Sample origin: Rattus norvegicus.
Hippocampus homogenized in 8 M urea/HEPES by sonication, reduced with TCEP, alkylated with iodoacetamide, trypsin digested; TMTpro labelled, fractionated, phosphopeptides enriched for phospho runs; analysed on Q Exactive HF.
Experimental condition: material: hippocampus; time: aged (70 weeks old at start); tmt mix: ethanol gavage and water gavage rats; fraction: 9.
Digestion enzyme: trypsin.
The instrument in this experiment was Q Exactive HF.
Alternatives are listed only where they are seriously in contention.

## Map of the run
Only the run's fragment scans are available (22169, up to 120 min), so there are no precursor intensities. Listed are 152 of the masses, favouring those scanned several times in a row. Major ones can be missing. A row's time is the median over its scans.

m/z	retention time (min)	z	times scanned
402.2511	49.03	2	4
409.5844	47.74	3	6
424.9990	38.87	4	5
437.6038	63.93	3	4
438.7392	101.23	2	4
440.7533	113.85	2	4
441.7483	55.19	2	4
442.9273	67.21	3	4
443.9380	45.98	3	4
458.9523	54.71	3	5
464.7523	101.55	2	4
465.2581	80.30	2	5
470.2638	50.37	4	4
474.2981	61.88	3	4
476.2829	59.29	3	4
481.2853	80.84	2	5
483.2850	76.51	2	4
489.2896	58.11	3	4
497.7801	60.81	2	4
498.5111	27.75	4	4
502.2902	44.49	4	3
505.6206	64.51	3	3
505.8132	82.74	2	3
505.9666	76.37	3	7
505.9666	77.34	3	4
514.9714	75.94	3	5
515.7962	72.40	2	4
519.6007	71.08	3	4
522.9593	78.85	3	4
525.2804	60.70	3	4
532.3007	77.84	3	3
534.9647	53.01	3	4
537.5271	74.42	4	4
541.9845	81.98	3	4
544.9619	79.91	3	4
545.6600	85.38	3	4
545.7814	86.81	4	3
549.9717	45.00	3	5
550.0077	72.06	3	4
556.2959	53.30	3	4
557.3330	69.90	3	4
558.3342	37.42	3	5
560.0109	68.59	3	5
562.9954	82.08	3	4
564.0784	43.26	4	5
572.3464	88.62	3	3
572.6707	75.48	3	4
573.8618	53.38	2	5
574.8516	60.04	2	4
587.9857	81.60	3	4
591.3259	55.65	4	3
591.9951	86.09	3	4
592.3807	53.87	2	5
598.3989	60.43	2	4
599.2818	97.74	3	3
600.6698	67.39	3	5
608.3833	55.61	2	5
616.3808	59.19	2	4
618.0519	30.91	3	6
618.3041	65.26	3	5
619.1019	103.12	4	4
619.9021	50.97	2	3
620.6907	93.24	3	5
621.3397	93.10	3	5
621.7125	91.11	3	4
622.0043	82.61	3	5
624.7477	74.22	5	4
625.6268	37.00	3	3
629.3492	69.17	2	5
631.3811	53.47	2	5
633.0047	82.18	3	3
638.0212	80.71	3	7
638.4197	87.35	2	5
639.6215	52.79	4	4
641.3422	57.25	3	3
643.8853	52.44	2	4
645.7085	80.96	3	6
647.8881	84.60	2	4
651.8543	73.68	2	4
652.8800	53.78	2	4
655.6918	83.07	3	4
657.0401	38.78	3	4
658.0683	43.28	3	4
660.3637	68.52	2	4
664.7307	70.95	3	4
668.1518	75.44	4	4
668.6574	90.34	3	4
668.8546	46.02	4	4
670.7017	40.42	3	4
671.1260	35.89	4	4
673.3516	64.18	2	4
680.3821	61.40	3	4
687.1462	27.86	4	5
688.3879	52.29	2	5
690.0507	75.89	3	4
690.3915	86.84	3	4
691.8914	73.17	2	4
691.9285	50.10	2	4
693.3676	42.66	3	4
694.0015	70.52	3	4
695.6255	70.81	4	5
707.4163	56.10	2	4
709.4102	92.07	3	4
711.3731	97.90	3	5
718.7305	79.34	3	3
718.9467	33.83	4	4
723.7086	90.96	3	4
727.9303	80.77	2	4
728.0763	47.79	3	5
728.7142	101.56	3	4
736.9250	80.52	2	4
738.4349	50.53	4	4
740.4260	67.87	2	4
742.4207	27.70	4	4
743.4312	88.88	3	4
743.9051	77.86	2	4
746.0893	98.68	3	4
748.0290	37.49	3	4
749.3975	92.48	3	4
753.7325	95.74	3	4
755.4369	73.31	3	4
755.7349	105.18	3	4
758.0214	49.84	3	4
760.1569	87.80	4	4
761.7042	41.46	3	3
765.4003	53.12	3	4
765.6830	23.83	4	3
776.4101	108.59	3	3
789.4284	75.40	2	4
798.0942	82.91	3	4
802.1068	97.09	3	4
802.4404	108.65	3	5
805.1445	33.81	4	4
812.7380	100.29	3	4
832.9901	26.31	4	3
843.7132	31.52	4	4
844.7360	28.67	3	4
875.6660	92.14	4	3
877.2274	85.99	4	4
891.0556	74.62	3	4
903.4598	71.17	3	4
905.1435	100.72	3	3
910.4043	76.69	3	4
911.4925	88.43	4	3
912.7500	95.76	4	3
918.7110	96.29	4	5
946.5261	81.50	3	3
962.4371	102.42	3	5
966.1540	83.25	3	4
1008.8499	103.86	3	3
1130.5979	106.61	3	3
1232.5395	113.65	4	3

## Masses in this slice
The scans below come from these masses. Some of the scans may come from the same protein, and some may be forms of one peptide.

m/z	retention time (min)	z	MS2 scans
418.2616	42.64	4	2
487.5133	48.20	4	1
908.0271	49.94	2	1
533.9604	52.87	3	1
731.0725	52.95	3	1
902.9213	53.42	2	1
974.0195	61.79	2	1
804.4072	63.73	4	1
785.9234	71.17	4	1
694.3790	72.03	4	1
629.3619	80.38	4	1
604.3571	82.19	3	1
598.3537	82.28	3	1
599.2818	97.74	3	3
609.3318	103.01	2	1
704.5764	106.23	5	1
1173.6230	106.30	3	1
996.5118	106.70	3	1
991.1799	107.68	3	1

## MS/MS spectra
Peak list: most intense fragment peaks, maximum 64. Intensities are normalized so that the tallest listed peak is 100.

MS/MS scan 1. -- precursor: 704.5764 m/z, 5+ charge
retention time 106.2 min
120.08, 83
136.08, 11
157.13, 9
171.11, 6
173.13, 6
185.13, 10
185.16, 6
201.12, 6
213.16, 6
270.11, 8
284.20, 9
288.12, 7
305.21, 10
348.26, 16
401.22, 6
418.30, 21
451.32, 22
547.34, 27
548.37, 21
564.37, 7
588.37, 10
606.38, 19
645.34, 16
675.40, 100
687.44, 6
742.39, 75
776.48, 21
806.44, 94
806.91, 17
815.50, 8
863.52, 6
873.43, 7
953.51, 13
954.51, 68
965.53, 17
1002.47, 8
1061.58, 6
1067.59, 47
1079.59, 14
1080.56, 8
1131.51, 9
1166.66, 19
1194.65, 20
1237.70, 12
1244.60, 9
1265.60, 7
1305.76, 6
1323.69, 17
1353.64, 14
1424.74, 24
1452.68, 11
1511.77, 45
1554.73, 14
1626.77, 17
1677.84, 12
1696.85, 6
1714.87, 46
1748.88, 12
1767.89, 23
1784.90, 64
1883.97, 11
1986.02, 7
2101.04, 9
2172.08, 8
Peak labels: 451.32 = y1 +K(tmtpro) | 965.53 = y5 | 1080.56 = y6 +D | 418.30 = b1 +(tmtpro)-L | 547.34 = b2 +E | 675.40 = b3 +Q | 806.44 = b4 +M | 953.51 = b5 +F | 270.11 = int(ADT-H2O) | 284.20 = int(LVA) | 288.12 = int(ADT) | 120.08 = imm. F | 305.21 = whole tag
Peptide candidates:
* (tmtpro)-LEQMFLVALADTVATTSTELDENRDK(tmtpro) - very likely, 90%
From: Dmx-like 2 (Dmxl2, F1M3W5)

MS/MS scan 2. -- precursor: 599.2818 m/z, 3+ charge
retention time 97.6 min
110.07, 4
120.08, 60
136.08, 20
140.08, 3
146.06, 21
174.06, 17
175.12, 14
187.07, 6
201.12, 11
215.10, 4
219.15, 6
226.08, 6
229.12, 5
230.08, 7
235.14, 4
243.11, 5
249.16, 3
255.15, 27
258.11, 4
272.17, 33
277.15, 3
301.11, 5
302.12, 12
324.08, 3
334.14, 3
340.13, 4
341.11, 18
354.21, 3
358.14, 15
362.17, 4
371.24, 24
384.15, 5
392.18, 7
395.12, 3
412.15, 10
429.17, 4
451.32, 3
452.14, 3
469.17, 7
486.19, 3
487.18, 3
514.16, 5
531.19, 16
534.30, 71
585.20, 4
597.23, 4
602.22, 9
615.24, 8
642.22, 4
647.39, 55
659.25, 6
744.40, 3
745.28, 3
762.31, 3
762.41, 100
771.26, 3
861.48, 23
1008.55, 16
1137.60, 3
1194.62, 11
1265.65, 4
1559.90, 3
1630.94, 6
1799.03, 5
Peak labels: 175.12 = y1 +R | 272.17 = y2 +P | 371.24 = y3 +V | 534.30 = y4 +Y | 647.39 = y5 +L | 762.41 = y6 +D | 861.48 = y7 +V | 1008.55 = y8 +F | 1137.60 = y9 +E | 1194.62 = y10 +G | 1265.65 = y11 +A | 174.06 = b1 +(ac)-M | 302.12 = b2 +Q | 531.19 = b4 +ND | 602.22 = b5 +A | 659.25 = b6 +G | 255.15 = y2-NH3 | 354.21 = y3-NH3 | 744.40 = y6-H2O | 514.16 = b4-NH3 | 585.20 = b5-NH3 | 642.22 = b6-NH3 | 771.26 = b7-NH3 | 146.06 = a1 | 187.07 = int(DA) | 201.12 = int(DL-CO) | 215.10 = int(VD) | 229.12 = int(DL) | 230.08 = int(ND) | 243.11 = int(QN) | 249.16 = int(LY-CO) | 258.11 = int(AGE) | 277.15 = int(LY) | 301.11 = int(NDA) | 334.14 = int(GEF) | 358.14 = int(QND) | 362.17 = int(FVD) | 392.18 = int(DLY) | 429.17 = int(QNDA) | 120.08 = imm. F | 136.08 = imm. Y
Peptide candidates:
* (ac)-MQNDAGEFVDLYVPR - near certain, 99%
From: Small ribosomal subunit protein eS21 (Rps21, P05765)

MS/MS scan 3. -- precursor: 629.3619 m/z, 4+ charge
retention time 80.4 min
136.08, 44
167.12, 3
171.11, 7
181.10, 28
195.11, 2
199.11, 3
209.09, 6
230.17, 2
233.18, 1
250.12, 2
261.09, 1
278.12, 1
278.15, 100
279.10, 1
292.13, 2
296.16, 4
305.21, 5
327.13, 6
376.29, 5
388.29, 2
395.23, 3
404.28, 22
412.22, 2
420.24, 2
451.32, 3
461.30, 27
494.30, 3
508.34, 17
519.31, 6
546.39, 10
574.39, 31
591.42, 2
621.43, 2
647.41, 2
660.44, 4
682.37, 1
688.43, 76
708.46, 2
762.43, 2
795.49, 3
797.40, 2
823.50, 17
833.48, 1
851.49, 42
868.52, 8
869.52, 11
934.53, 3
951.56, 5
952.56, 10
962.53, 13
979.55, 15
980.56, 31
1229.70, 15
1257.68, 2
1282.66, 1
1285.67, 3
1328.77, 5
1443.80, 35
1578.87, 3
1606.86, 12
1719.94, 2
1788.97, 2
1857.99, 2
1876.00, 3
Peak labels: 451.32 = y1 +K(tmtpro) | 508.34 = y2 +G | 621.43 = y3 +L | 708.46 = y4 +S | 795.49 = y5 +S | 420.24 = b1 +(tmtpro)-D | 519.31 = b2 +V | 682.37 = b3 +Y | 797.40 = b4 +D | 1229.70 = b5 +K(tmtpro) | 1328.77 = b6 +V | 1443.80 = b7 +D | 1606.86 = b8 +Y | 1719.94 = b9 +L | 1788.97 = b10-H2O | 1876.00 = b11-H2O | 1578.87 = a8 | 647.41 = int(DK(tmtpro)V) | 762.43 = int(DK(tmtpro)VD) | 136.08 = imm. Y | 305.21 = whole tag
Peptide candidates:
* (tmtpro)-DVYDK(tmtpro)VDYLSSLGK(tmtpro) - near certain, 99%
From: Flotillin-2 (Flot2, Q9Z2S9)

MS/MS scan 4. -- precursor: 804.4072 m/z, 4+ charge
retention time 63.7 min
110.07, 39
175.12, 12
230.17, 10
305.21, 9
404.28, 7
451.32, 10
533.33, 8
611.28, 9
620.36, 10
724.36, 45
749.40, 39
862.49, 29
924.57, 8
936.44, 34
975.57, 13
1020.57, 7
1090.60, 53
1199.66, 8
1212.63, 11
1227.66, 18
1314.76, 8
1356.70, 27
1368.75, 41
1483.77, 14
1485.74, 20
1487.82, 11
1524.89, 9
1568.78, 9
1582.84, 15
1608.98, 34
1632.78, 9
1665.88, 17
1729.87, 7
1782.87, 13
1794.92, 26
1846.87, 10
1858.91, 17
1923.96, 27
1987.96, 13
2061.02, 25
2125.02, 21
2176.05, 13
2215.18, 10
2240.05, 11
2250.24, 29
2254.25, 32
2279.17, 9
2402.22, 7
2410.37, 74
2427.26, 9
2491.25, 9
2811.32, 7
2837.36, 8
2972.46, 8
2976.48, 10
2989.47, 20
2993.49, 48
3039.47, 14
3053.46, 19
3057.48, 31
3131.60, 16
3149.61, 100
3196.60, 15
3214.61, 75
Peak labels: 175.12 = y1 +R | 611.28 = y5 | 724.36 = y6 +I | 936.44 = y8 +PD | 1368.75 = y9 +K(tmtpro) | 1483.77 = y10 +D | 1582.84 = y11 +V | 1729.87 = y12 +M(ox) | 1858.91 = y13 +E | 1987.96 = y14 +E | 2125.02 = y15 +H | 2240.05 = y16 +D | 2811.32 = y21 | 404.28 = b1 +(tmtpro)-V | 533.33 = b2 +E | 620.36 = b3 +S | 749.40 = b4 +E | 862.49 = b5 +L | 975.57 = b6 +L | 1090.60 = b7 +D | 1227.66 = b8 +H | 1356.70 = b9 +E | 1485.74 = b10 +E | 1632.78 = b11 +M(ox) | 1846.87 = b13 +VD | 2279.17 = b14 +K(tmtpro) | 2491.25 = b16 +PD | 1665.88 = y12-CH4SO | 1794.92 = y13-CH4SO | 1923.96 = y14-CH4SO | 2061.02 = y15-CH4SO | 2176.05 = y16-CH4SO | 2402.22 = y18-CH4SO | 1568.78 = b11-CH4SO | 1782.87 = b13-CH4SO | 2215.18 = b14-CH4SO | 2427.26 = b16-CH4SO | 1199.66 = a8 | 3214.61 = precursor | 110.07 = imm. H | 305.21 = whole tag
Peptide candidates:
* (tmtpro)-VESELLDHEEM(ox)VDK(tmtpro)PDIGSYER - near certain, 99%
From: Dmx-like 2 (Dmxl2, F1M3W5)

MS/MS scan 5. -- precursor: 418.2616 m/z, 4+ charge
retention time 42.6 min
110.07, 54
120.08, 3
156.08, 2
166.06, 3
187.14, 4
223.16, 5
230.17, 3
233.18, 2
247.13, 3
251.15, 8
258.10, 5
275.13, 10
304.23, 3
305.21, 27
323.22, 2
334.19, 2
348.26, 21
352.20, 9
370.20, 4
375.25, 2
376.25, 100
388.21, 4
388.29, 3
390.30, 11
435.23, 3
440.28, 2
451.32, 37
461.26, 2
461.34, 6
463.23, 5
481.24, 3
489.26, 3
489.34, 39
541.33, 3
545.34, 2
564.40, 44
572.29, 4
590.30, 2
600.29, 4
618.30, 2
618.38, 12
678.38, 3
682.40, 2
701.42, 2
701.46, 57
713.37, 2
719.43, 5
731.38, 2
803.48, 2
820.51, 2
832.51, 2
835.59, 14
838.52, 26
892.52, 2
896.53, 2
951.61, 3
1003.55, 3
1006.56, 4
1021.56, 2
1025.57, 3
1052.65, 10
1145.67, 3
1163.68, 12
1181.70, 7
Peak labels: 451.32 = y1 +K(tmtpro) | 564.40 = y2 +L | 701.46 = y3 +H | 838.52 = y4 +H | 951.61 = y5 +I | 1052.65 = y6 +T | 1181.70 = y7 +E | 376.25 = b1 +(tmtpro)-A | 489.34 = b2 +L | 618.38 = b3 +E | 719.43 = b4 +T | 832.51 = b5 +I | 820.51 = y4-H2O | 1163.68 = y7-H2O | 701.42 = b4-H2O | 348.26 = a1 | 461.34 = a2 | 223.16 = int(IH-CO) | 247.13 = int(HH-CO) | 251.15 = int(IH) | 275.13 = int(HH) | 334.19 = int(TIH-H2O) | 352.20 = int(TIH) | 388.21 = int(IHH) | 481.24 = int(ETIH) | 489.26 = int(TIHH) | 110.07 = imm. H | 305.21 = whole tag
Peptide candidates:
* (tmtpro)-ALETIHHLK(tmtpro) - near certain, 99%
From: Dmx-like 2 (Dmxl2, F1M3W5)

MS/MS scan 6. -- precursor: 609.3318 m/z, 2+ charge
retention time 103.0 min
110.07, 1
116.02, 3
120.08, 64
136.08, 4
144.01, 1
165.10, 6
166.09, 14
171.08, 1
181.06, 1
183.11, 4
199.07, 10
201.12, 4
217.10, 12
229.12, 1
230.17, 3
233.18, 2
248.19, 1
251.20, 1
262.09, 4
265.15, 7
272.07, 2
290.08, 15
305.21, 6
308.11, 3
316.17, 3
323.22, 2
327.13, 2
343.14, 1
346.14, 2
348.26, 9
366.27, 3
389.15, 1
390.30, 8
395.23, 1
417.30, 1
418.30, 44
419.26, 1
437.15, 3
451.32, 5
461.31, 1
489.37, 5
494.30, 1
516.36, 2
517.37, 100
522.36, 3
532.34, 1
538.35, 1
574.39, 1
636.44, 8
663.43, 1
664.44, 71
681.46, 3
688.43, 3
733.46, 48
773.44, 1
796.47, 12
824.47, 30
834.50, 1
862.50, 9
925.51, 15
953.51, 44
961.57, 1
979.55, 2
Peak labels: 166.09 = y1 +F | 265.15 = y2 +V | 418.30 = b1 +(tmtpro)-L | 517.37 = b2 +V | 664.44 = b3 +F | 824.47 = b4 +C(cam) | 953.51 = b5 +E | 390.30 = a1 | 489.37 = a2 | 636.44 = a3 | 796.47 = a4 | 925.51 = a5 | 201.12 = int(EV-CO) | 229.12 = int(EV) | 262.09 = int(C(cam)E-CO) | 272.07 = int(C(cam)E-H2O) | 290.08 = int(C(cam)E) | 308.11 = int(FC(cam)) | 389.15 = int(C(cam)EV) | 437.15 = int(FC(cam)E) | 120.08 = imm. F | 305.21 = whole tag
Peptide candidates:
* (tmtpro)-LVFC(cam)EVF - very likely, 95%
From: Glutamine synthetase (Glul, P09606)

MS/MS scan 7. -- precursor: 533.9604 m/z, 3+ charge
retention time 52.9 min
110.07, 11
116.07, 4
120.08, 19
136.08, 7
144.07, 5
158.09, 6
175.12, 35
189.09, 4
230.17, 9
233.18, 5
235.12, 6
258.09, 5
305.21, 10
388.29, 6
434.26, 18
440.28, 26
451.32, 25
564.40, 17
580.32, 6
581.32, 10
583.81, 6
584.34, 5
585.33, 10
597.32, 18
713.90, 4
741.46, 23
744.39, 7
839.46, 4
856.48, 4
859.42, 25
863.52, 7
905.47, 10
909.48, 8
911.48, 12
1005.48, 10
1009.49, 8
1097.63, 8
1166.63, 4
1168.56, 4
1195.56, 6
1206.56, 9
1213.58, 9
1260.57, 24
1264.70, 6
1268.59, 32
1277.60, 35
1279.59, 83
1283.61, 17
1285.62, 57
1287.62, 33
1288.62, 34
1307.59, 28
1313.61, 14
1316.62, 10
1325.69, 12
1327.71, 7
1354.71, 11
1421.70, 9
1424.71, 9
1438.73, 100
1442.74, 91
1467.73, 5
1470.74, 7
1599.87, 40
Peak labels: no assignments
Peptide candidates: no peptide assigned

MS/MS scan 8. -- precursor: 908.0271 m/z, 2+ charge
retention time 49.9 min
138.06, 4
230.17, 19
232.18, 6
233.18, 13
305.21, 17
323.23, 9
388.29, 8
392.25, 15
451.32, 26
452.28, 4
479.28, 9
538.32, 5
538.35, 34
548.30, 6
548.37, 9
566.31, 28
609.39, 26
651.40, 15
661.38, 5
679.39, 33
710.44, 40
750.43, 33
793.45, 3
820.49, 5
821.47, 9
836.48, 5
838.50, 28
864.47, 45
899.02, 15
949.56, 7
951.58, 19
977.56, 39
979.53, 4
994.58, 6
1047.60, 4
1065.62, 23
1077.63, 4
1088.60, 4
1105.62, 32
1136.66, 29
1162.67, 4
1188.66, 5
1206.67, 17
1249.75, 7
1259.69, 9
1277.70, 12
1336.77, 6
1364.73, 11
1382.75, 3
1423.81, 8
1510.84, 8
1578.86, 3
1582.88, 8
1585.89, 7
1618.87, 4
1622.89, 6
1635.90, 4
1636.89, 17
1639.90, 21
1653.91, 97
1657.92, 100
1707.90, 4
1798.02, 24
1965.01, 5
Peak labels: 451.32 = y1 +K(tmtpro) | 538.35 = y2 +S | 609.39 = y3 +A | 710.44 = y4 +T | 838.50 = y5 +Q | 951.58 = y6 +L | 1065.62 = y7 +N | 1136.66 = y8 +A | 1249.75 = y9 +I | 1336.77 = y10 +S | 1423.81 = y11 +S | 392.25 = b1 +(tmtpro)-S | 479.28 = b2 +S | 566.31 = b3 +S | 679.39 = b4 +I | 750.43 = b5 +A | 864.47 = b6 +N | 977.56 = b7 +L | 1105.62 = b8 +Q | 1206.67 = b9 +T | 1277.70 = b10 +A | 1364.73 = b11 +S | 820.49 = y5-H2O | 821.47 = y5-NH3 | 548.30 = b3-H2O | 661.38 = b4-H2O | 1088.60 = b8-NH3 | 1188.66 = b9-H2O | 1259.69 = b10-H2O | 538.32 = a3 | 651.40 = a4 | 836.48 = a6 | 949.56 = a7 | 1077.63 = a8 | 899.02 = precursor-H2O^2 | 305.21 = whole tag
Peptide candidates:
* (tmtpro)-SSSIANLQTASK(tmtpro) - near certain, 99%
From: Dmx-like 2 (Dmxl2, F1M3W5)

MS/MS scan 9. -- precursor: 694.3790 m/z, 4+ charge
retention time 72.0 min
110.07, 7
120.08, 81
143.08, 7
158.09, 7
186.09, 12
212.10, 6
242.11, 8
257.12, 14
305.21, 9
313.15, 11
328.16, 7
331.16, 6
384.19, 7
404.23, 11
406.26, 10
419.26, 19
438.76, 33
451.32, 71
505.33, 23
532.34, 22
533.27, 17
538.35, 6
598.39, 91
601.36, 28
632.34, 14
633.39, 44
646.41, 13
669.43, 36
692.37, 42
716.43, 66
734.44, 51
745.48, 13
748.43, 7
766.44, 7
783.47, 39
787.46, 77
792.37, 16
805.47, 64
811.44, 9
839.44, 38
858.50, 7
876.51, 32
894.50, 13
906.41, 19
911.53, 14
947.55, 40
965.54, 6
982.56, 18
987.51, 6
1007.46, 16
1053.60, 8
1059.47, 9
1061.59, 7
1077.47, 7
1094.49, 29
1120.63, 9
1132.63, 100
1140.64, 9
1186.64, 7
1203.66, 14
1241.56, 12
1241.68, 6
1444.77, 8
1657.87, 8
Peak labels: 451.32 = y1 +K(tmtpro) | 598.39 = y2 +F | 669.43 = y3 +A | 783.47 = y4 +N | 911.53 = y5 +Q | 982.56 = y6 +A | 1053.60 = y7 +A | 1140.64 = y8 +S | 1241.68 = y9 +T | 406.26 = b1 +(tmtpro)-T | 505.33 = b2 +V | 633.39 = b3 +Q | 734.44 = b4 +T | 805.47 = b5 +A | 876.51 = b6 +A | 947.55 = b7 +A | 1061.59 = b8 +N | 1132.63 = b9 +A | 1203.66 = b10 +A | 766.44 = y4-NH3 | 894.50 = y5-NH3 | 965.54 = y6-NH3 | 716.43 = b4-H2O | 787.46 = b5-H2O | 858.50 = b6-H2O | 1186.64 = b10-NH3 | 1444.77 = b13-H2O | 143.08 = int(AA) | 158.09 = int(AN-CO) | 186.09 = int(AN) | 257.12 = int(AAN) | 328.16 = int(AAAN) | 331.16 = int(AAST) | 120.08 = imm. F | 305.21 = whole tag
Peptide candidates:
* (tmtpro)-TVQTAAANAASTAATSAAQNAFK(tmtpro) - near certain, 99%
From: Secretory carrier-associated membrane protein 1 (Scamp1, P56603)

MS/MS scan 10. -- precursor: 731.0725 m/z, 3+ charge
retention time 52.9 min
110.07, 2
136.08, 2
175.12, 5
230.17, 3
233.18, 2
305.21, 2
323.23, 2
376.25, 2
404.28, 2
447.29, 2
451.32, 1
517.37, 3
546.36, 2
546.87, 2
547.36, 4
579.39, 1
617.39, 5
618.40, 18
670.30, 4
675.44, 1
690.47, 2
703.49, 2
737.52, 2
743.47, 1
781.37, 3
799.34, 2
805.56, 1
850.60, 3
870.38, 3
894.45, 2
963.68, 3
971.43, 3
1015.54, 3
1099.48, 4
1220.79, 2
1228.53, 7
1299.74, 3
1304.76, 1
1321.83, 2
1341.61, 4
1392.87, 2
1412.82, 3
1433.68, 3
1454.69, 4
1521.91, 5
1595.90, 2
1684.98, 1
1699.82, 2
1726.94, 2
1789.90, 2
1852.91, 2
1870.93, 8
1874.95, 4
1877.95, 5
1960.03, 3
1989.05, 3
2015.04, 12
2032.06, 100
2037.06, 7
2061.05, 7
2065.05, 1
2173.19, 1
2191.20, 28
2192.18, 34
Peak labels: 175.12 = y1 +R | 670.30 = y5 | 799.34 = y6 +E | 870.38 = y7 +A | 971.43 = y8 +T | 1099.48 = y9 +Q | 1228.53 = y10 +E | 1341.61 = y11 +I | 1454.69 = y12 +L | 737.52 = b1 +(tmtpro)-K(tmtpro) | 850.60 = b2 +L | 963.68 = b3 +I | 546.87 = b4^2 +E | 1220.79 = b5 +Q | 1321.83 = b6 +T | 1392.87 = b7 +A | 1521.91 = b8 +E | 1684.98 = b9 +Y | 2191.20 = precursor | 136.08 = imm. Y | 305.21 = whole tag
Peptide candidates:
* (tmtpro)-K(tmtpro)LIEQTAEYAC(cam)TR - near certain, 99%
From: Complex I assembly factor ACAD9, mitochondrial (Acad9, B1WC61)
Probable co-eluting peptide: (tmtpro)-VLSRPNAQELPSMYQR, charge 3, m/z 731.73; its peaks: 517.37 = b2 | 781.37 = y6 | 894.45 = y7 | 1299.74 = b9 | 1412.82 = b10 | 1433.68 = y12 | 1789.90 = y15

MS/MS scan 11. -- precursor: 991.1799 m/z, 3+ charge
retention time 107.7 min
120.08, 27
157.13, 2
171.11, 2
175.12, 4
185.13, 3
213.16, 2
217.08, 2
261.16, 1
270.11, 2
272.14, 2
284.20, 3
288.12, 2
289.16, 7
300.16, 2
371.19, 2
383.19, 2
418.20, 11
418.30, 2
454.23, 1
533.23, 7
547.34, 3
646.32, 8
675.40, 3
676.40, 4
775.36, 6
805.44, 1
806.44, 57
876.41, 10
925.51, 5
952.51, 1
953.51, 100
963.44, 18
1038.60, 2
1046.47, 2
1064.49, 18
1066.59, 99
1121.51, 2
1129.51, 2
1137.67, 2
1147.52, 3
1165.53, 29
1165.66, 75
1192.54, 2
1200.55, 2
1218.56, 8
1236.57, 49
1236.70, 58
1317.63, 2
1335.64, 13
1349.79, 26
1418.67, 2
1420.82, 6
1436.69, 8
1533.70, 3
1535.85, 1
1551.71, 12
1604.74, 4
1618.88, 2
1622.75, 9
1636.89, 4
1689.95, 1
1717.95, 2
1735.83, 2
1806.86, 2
Compared with scan 1, this peptide measures about 547.33 Da lighter. Recurring here: scan 1's b1, b2, b3, b4 and b5. Moved by the same mass: scan 1's y5 to 418.20 (y3 here), y6 to 533.23 (y4 here).
Peak labels: 175.12 = y1 +R | 289.16 = y2 +N | 418.20 = y3 +E | 533.23 = y4 +D | 646.32 = y5 +L | 775.36 = y6 +E | 876.41 = y7 +T | 963.44 = y8 +S | 1064.49 = y9 +T | 1165.53 = y10 +T | 1236.57 = y11 +A | 1335.64 = y12 +V | 1436.69 = y13 +T | 1551.71 = y14 +D | 1622.75 = y15 +A | 1735.83 = y16 +L | 1806.86 = y17 +A | 418.30 = b1 +(tmtpro)-L | 547.34 = b2 +E | 675.40 = b3 +Q | 806.44 = b4 +M | 953.51 = b5 +F | 1066.59 = b6 +L | 1165.66 = b7 +V | 1236.70 = b8 +A | 1349.79 = b9 +L | 1420.82 = b10 +A | 1535.85 = b11 +D | 1636.89 = b12 +T | 272.14 = y2-NH3 | 1046.47 = y9-H2O | 1147.52 = y10-H2O | 1218.56 = y11-H2O | 1317.63 = y12-H2O | 1418.67 = y13-H2O | 1533.70 = y14-H2O | 1604.74 = y15-H2O | 1618.88 = b12-H2O | 1717.95 = b13-H2O | 925.51 = a5 | 1038.60 = a6 | 1137.67 = a7 | 157.13 = int(AL-CO) | 171.11 = int(VA) | 185.13 = int(AL) | 213.16 = int(LV) | 217.08 = int(DT) | 261.16 = int(FL) | 270.11 = int(ADT-H2O) | 284.20 = int(LVA) | 288.12 = int(ADT) | 300.16 = int(LAD) | 371.19 = int(ALAD) | 120.08 = imm. F
Peptide candidates:
* (tmtpro)-LEQMFLVALADTVATTSTELDENR - near certain, 99%
From: Dmx-like 2 (Dmxl2, F1M3W5)

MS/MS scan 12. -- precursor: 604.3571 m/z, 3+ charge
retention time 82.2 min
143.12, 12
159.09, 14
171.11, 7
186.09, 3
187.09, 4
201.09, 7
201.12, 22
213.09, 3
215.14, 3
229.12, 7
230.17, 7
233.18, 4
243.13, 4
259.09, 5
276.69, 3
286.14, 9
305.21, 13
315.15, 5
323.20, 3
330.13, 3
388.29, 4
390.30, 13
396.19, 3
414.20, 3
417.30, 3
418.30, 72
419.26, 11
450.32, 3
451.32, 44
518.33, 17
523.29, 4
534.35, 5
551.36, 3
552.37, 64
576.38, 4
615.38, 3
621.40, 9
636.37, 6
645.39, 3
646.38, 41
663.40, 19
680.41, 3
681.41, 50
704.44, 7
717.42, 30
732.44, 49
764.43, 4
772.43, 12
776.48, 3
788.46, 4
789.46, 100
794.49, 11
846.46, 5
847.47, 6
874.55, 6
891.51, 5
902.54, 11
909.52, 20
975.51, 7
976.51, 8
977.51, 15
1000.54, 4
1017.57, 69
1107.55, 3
Peak labels: 451.32 = y1 +K(tmtpro) | 552.37 = y2 +T | 276.69 = y2^2 | 681.41 = y3 +E | 794.49 = y4 +I | 909.52 = y5 +D | 418.30 = b1 +(tmtpro)-I | 732.44 = b3 +WQ | 789.46 = b4 +G | 902.54 = b5 +I | 1017.57 = b6 +D | 534.35 = y2-H2O | 663.40 = y3-H2O | 776.48 = y4-H2O | 891.51 = y5-H2O | 772.43 = b4-NH3 | 1000.54 = b6-NH3 | 390.30 = a1 | 576.38 = a2 | 704.44 = a3 | 874.55 = a5 | 143.12 = int(GI-CO) | 171.11 = int(GI) | 186.09 = int(QG) | 201.12 = int(ID-CO) | 215.14 = int(IE-CO) | 229.12 = int(ID) | 243.13 = int(IE) | 286.14 = int(GID) | 315.15 = int(WQ) | 414.20 = int(QGID) | 159.09 = imm. W | 305.21 = whole tag
Peptide candidates:
* (tmtpro)-IWQGIDIETK(tmtpro) - near certain, 99%
From: Calcineurin B homologous protein 3 (Tesc, A0ABK0LJW1)

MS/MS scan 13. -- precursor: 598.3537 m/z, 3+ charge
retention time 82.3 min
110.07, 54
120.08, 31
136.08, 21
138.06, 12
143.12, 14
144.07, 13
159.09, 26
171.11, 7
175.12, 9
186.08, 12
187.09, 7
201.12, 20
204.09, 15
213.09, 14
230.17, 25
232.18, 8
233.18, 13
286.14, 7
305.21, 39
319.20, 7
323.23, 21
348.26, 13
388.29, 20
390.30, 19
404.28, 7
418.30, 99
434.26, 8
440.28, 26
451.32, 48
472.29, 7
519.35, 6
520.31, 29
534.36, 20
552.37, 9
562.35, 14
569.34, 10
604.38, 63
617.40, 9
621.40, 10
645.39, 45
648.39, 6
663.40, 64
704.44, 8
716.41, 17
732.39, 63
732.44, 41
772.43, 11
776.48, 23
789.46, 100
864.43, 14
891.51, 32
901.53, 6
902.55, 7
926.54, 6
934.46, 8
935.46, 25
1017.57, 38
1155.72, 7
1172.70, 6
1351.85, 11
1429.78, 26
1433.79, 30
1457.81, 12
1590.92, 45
Relative to scan 12, the neutral mass is about 18.01 Da lighter. Recurring here: scan 12's b1, b3, b4, b5, b6 and y1. Shifted by that mass: that scan's y2 to 534.36, y3 to 663.40, y4 to 776.48, y5 to 891.51.
Peak labels: 451.32 = y1 +K(tmtpro) | 534.36 = y2 +T(-h2o) | 663.40 = y3 +E | 776.48 = y4 +I | 891.51 = y5 +D | 418.30 = b1 +(tmtpro)-I | 604.38 = b2 +W | 732.44 = b3 +Q | 789.46 = b4 +G | 902.55 = b5 +I | 1017.57 = b6 +D | 645.39 = y3-H2O | 772.43 = b4-NH3 | 390.30 = a1 | 704.44 = a3 | 143.12 = int(GI-CO) | 171.11 = int(GI) | 213.09 = int(ET(-h2o)) | 286.14 = int(GID) | 159.09 = imm. W | 305.21 = whole tag
Peptide candidates:
* (tmtpro)-IWQGIDIET(-h2o)K(tmtpro) - toss-up, 50%
* (tmtpro)-IWQGIDIE(-h2o)TK(tmtpro) - toss-up, 40%
From: Calcineurin B homologous protein 3 (Tesc, A0ABK0LJW1)

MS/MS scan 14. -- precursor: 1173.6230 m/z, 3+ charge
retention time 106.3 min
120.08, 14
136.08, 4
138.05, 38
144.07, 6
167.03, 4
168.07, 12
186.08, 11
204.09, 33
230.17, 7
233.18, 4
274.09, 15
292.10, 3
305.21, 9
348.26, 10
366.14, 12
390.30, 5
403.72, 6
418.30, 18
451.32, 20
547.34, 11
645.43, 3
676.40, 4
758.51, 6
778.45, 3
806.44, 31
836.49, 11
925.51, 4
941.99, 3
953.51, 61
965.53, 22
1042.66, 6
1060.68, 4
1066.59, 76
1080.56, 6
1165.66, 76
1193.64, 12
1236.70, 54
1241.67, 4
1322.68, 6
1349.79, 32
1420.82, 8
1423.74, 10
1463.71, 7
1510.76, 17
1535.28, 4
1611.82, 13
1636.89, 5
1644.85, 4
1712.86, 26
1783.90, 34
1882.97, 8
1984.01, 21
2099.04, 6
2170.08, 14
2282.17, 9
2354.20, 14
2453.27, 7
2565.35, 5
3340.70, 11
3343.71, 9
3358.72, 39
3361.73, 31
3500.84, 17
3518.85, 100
The same neutral mass as scan 1, at another charge and at about the same time. Recurring here: scan 1's b1, b2, b4, b5, y1, y5 and y6.
Peak labels: 451.32 = y1 +K(tmtpro) | 836.49 = y4 +NRD | 965.53 = y5 +E | 1080.56 = y6 +D | 1193.64 = y7 +L | 1322.68 = y8 +E | 1423.74 = y9 +T | 1510.76 = y10 +S | 1611.82 = y11 +T | 1712.86 = y12 +T | 1783.90 = y13 +A | 1882.97 = y14 +V | 941.99 = y14^2 | 1984.01 = y15 +T | 2099.04 = y16 +D | 2170.08 = y17 +A | 2354.20 = y19 +AL | 2453.27 = y20 +V | 418.30 = b1 +(tmtpro)-L | 547.34 = b2 +E | 806.44 = b4 +QM | 953.51 = b5 +F | 1066.59 = b6 +L | 1165.66 = b7 +V | 1236.70 = b8 +A | 1349.79 = b9 +L | 1420.82 = b10 +A | 1636.89 = b12 +DT | 390.30 = a1 | 778.45 = a4 | 925.51 = a5 | 3518.85 = precursor | 120.08 = imm. F | 305.21 = whole tag
Peptide candidates:
* (tmtpro)-LEQMFLVALADTVATTSTELDENRDK(tmtpro) - near certain, 99%
From: Dmx-like 2 (Dmxl2, F1M3W5)

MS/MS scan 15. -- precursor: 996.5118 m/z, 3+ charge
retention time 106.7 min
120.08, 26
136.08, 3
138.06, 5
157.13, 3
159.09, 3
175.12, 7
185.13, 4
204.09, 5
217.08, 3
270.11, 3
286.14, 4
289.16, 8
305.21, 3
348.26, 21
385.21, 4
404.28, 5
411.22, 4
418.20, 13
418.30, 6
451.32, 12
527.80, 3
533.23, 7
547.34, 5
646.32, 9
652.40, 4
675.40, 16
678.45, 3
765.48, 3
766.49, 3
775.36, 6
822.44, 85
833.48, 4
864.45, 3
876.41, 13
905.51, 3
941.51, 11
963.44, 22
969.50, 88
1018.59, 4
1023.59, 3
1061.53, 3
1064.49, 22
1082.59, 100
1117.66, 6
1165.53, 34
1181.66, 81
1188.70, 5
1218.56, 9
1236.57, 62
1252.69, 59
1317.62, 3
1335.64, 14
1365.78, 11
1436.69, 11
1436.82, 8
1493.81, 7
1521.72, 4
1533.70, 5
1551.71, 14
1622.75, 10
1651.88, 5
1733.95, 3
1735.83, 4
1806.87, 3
Compared with scan 11, this peptide measures about 16.00 Da heavier. Shared peaks include that scan's y10, y11, y12, y13, y14, y15, y16 and y17. Shifted by that mass: scan 11's b4 to 822.44, b5 to 969.50, b6 to 1082.59, b7 to 1181.66, b8 to 1252.69.
Peak labels: 175.12 = y1 +R | 289.16 = y2 +N | 418.20 = y3 +E | 533.23 = y4 +D | 646.32 = y5 +L | 775.36 = y6 +E | 876.41 = y7 +T | 963.44 = y8 +S | 1064.49 = y9 +T | 1165.53 = y10 +T | 1236.57 = y11 +A | 1335.64 = y12 +V | 1436.69 = y13 +T | 1551.71 = y14 +D | 1622.75 = y15 +A | 1735.83 = y16 +L | 1806.87 = y17 +A | 418.30 = b1 +(tmtpro)-L | 547.34 = b2 +E | 675.40 = b3 +Q | 822.44 = b4 +M(ox) | 969.50 = b5 +F | 1082.59 = b6 +L | 1181.66 = b7 +V | 1252.69 = b8 +A | 1365.78 = b9 +L | 1436.82 = b10 +A | 1218.56 = y11-H2O | 1317.62 = y12-H2O | 1533.70 = y14-H2O | 905.51 = b5-CH4SO | 1018.59 = b6-CH4SO | 1117.66 = b7-CH4SO | 1188.70 = b8-CH4SO | 1733.95 = b13-H2O | 941.51 = a5 | 157.13 = int(AL-CO) | 185.13 = int(AL) | 217.08 = int(DT) | 120.08 = imm. F | 305.21 = whole tag
Peptide candidates:
* (tmtpro)-LEQM(ox)FLVALADTVATTSTELDENR - near certain, 99%
From: Dmx-like 2 (Dmxl2, F1M3W5)

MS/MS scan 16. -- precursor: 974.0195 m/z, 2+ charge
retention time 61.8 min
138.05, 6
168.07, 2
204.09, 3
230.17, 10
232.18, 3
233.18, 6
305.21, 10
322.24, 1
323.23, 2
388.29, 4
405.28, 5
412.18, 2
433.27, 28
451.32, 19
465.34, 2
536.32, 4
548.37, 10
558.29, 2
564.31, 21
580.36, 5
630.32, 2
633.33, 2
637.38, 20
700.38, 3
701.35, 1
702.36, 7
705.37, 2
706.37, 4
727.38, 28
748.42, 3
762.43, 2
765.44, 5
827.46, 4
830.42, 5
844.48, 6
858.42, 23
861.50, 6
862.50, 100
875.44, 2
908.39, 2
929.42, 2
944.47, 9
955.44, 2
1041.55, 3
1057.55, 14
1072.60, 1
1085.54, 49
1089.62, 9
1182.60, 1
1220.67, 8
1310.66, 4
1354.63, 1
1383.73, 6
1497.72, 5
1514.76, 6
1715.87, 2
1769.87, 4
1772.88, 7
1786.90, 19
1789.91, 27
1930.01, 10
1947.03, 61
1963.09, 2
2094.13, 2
Peak labels: 451.32 = y1 +K(tmtpro) | 580.36 = y2 +E | 637.38 = y3 +G | 765.44 = y4 +Q | 862.50 = y5 +P | 1089.62 = y7 +NL | 1220.67 = y8 +M | 1383.73 = y9 +Y | 1514.76 = y10 +M | 433.27 = b1 +(tmtpro)-Q | 564.31 = b2 +M | 727.38 = b3 +Y | 858.42 = b4 +M | 1085.54 = b6 +NL | 1182.60 = b7 +P | 1310.66 = b8 +Q | 748.42 = y4-NH3 | 844.48 = y5-H2O | 1072.60 = y7-NH3 | 955.44 = b5-NH3 | 405.28 = a1 | 536.32 = a2 | 830.42 = a4 | 1057.55 = a6 | 1947.03 = precursor | 412.18 = int(PQGE) | 305.21 = whole tag
Peptide candidates:
* (tmtpro)-QMYMNLPQGEK(tmtpro) - near certain, 99%
From: Glutamine synthetase (Glul, P09606)

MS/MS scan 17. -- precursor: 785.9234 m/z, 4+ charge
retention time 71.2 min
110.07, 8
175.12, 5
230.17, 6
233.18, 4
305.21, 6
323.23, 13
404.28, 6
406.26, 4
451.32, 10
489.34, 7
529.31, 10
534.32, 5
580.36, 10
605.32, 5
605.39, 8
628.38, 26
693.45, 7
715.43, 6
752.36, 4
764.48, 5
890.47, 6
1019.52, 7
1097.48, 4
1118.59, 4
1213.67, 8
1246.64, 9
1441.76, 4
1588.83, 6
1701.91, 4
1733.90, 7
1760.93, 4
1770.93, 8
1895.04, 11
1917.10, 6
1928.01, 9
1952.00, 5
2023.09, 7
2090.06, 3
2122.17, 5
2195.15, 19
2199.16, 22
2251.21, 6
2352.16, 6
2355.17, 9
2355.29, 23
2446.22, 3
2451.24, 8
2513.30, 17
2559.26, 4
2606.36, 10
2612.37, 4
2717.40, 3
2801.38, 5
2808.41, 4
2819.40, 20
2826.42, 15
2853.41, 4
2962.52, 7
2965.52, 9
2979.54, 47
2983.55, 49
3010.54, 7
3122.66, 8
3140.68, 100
Peak labels: 451.32 = y1 +K(tmtpro) | 1246.64 = y21-H2O^2 | 3140.68 = precursor | 305.21 = whole tag
Peptide candidates:
* (tmtpro)-RAVVSIDQNLATSNAENLEDSASK(tmtpro) - long shot, 20%
* (tmtpro)-ALLSHDSGSDHLAFVRAVAGWEEVLR as its M+1 isotope - long shot, 5%

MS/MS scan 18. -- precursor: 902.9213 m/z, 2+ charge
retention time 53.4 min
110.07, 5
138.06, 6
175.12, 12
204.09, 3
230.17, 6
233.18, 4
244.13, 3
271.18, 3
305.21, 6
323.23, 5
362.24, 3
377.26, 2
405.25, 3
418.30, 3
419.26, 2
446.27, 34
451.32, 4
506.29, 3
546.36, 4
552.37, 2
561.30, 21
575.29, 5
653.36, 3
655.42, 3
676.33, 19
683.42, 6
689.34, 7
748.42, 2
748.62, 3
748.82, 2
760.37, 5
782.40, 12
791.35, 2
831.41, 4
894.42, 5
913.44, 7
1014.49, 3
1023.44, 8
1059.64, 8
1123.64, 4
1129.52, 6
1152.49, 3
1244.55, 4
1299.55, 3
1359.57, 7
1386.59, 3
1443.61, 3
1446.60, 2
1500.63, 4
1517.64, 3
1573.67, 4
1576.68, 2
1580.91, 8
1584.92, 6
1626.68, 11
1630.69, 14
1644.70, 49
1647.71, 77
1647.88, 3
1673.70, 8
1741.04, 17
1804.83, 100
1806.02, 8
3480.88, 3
Peak labels: 175.12 = y1 +R | 446.27 = y4 +SAI | 561.30 = y5 +D | 676.33 = y6 +D | 791.35 = y7 +D | 1023.44 = y9 +MT | 1152.49 = y10 +E | 1299.55 = y11 +F | 1386.59 = y12 +S | 1443.61 = y13 +G | 362.24 = b1 +(tmtpro)-G | 419.26 = b2 +G | 506.29 = b3 +S | 653.36 = b4 +F | 782.40 = b5 +E | 913.44 = b6 +M | 1014.49 = b7 +T | 1129.52 = b8 +D | 1244.55 = b9 +D | 1359.57 = b10 +D | 1446.60 = b11 +S | 1517.64 = b12 +A | 271.18 = y2-NH3 | 1804.83 = precursor | 305.21 = whole tag
Peptide candidates:
* (tmtpro)-GGSFEMTDDDSAIR - near certain, 99%
From: ATP-dependent RNA helicase DHX30 (Dhx30, Q5BJS0)

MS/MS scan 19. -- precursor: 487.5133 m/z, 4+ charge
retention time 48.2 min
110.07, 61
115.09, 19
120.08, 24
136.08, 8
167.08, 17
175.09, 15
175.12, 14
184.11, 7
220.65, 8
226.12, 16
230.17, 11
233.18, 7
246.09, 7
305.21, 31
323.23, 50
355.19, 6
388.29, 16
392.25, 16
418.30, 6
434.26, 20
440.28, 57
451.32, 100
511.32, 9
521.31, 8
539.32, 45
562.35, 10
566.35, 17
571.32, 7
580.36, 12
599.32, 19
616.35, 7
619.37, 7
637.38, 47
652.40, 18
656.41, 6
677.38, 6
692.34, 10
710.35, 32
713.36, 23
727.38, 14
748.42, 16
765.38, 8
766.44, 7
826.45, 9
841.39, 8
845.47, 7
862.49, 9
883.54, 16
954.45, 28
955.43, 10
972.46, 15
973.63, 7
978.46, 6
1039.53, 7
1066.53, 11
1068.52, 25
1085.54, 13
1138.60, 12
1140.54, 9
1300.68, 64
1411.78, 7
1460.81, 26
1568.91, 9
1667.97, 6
Same neutral mass as scan 16, at another charge, but 14 min earlier. The peaks in common include that scan's b3, b6, y1, y2, y3 and y5.
Peak labels: 451.32 = y1 +K(tmtpro) | 580.36 = y2 +E | 637.38 = y3 +G | 862.49 = y5 +PQ | 727.38 = b3 +(tmtpro)-QMY | 972.46 = b5 +MN | 1085.54 = b6 +L | 562.35 = y2-H2O | 619.37 = y3-H2O | 748.42 = y4-NH3 | 845.47 = y5-NH3 | 710.35 = b3-NH3 | 841.39 = b4-NH3 | 954.45 = b5-H2O | 955.43 = b5-NH3 | 1068.52 = b6-NH3 | 136.08 = imm. Y | 305.21 = whole tag
Peptide candidates:
* (tmtpro)-QMYMNLPQGEK(tmtpro) - near certain, 99%
From: Glutamine synthetase (Glul, P09606)

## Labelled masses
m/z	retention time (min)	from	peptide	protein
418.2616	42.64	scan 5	(tmtpro)-ALETIHHLK(tmtpro)	Dmxl2
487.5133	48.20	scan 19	(tmtpro)-QMYMNLPQGEK(tmtpro)	Glul
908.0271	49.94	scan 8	(tmtpro)-SSSIANLQTASK(tmtpro)	Dmxl2
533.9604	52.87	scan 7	no label	-
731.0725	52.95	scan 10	(tmtpro)-K(tmtpro)LIEQTAEYAC(cam)TR	Acad9
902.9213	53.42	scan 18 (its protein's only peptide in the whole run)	(tmtpro)-GGSFEMTDDDSAIR	Dhx30 (rests on one peptide)
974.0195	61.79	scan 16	(tmtpro)-QMYMNLPQGEK(tmtpro)	Glul
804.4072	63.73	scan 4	(tmtpro)-VESELLDHEEM(ox)VDK(tmtpro)PDIGSYER	Dmxl2
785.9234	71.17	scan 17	(tmtpro)-RAVVSIDQNLATSNAENLEDSASK(tmtpro) (only a guess)	-
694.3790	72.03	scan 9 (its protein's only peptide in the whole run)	(tmtpro)-TVQTAAANAASTAATSAAQNAFK(tmtpro)	Scamp1 (rests on one peptide)
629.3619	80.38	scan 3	(tmtpro)-DVYDK(tmtpro)VDYLSSLGK(tmtpro)	Flot2
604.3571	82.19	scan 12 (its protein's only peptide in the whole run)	(tmtpro)-IWQGIDIETK(tmtpro)	Tesc (rests on one peptide)
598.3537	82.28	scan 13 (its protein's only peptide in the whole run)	(tmtpro)-IWQGIDIET(-h2o)K(tmtpro) (site uncertain)	Tesc (rests on one peptide)
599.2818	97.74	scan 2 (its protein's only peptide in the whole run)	(ac)-MQNDAGEFVDLYVPR	Rps21 (rests on one peptide)
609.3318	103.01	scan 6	(tmtpro)-LVFC(cam)EVF	Glul
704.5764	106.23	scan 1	(tmtpro)-LEQMFLVALADTVATTSTELDENRDK(tmtpro)	Dmxl2
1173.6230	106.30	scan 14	(tmtpro)-LEQMFLVALADTVATTSTELDENRDK(tmtpro)	Dmxl2
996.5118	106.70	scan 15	(tmtpro)-LEQM(ox)FLVALADTVATTSTELDENR	Dmxl2
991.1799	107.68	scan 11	(tmtpro)-LEQMFLVALADTVATTSTELDENR	Dmxl2

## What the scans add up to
- Scans 1, 4, 5, 8, 11, 14 and 15: 5 peptides of Dmx-like 2 (Dmxl2, F1M3W5). These scans cover residues 308-316, 960-971, 1530-1555 and 2102-2123 of its 3056 residues.
- Scans 6, 16 and 19: 2 peptides of Glutamine synthetase (Glul, P09606). These scans cover residues 15-25 and 96-102 of its 373 residues.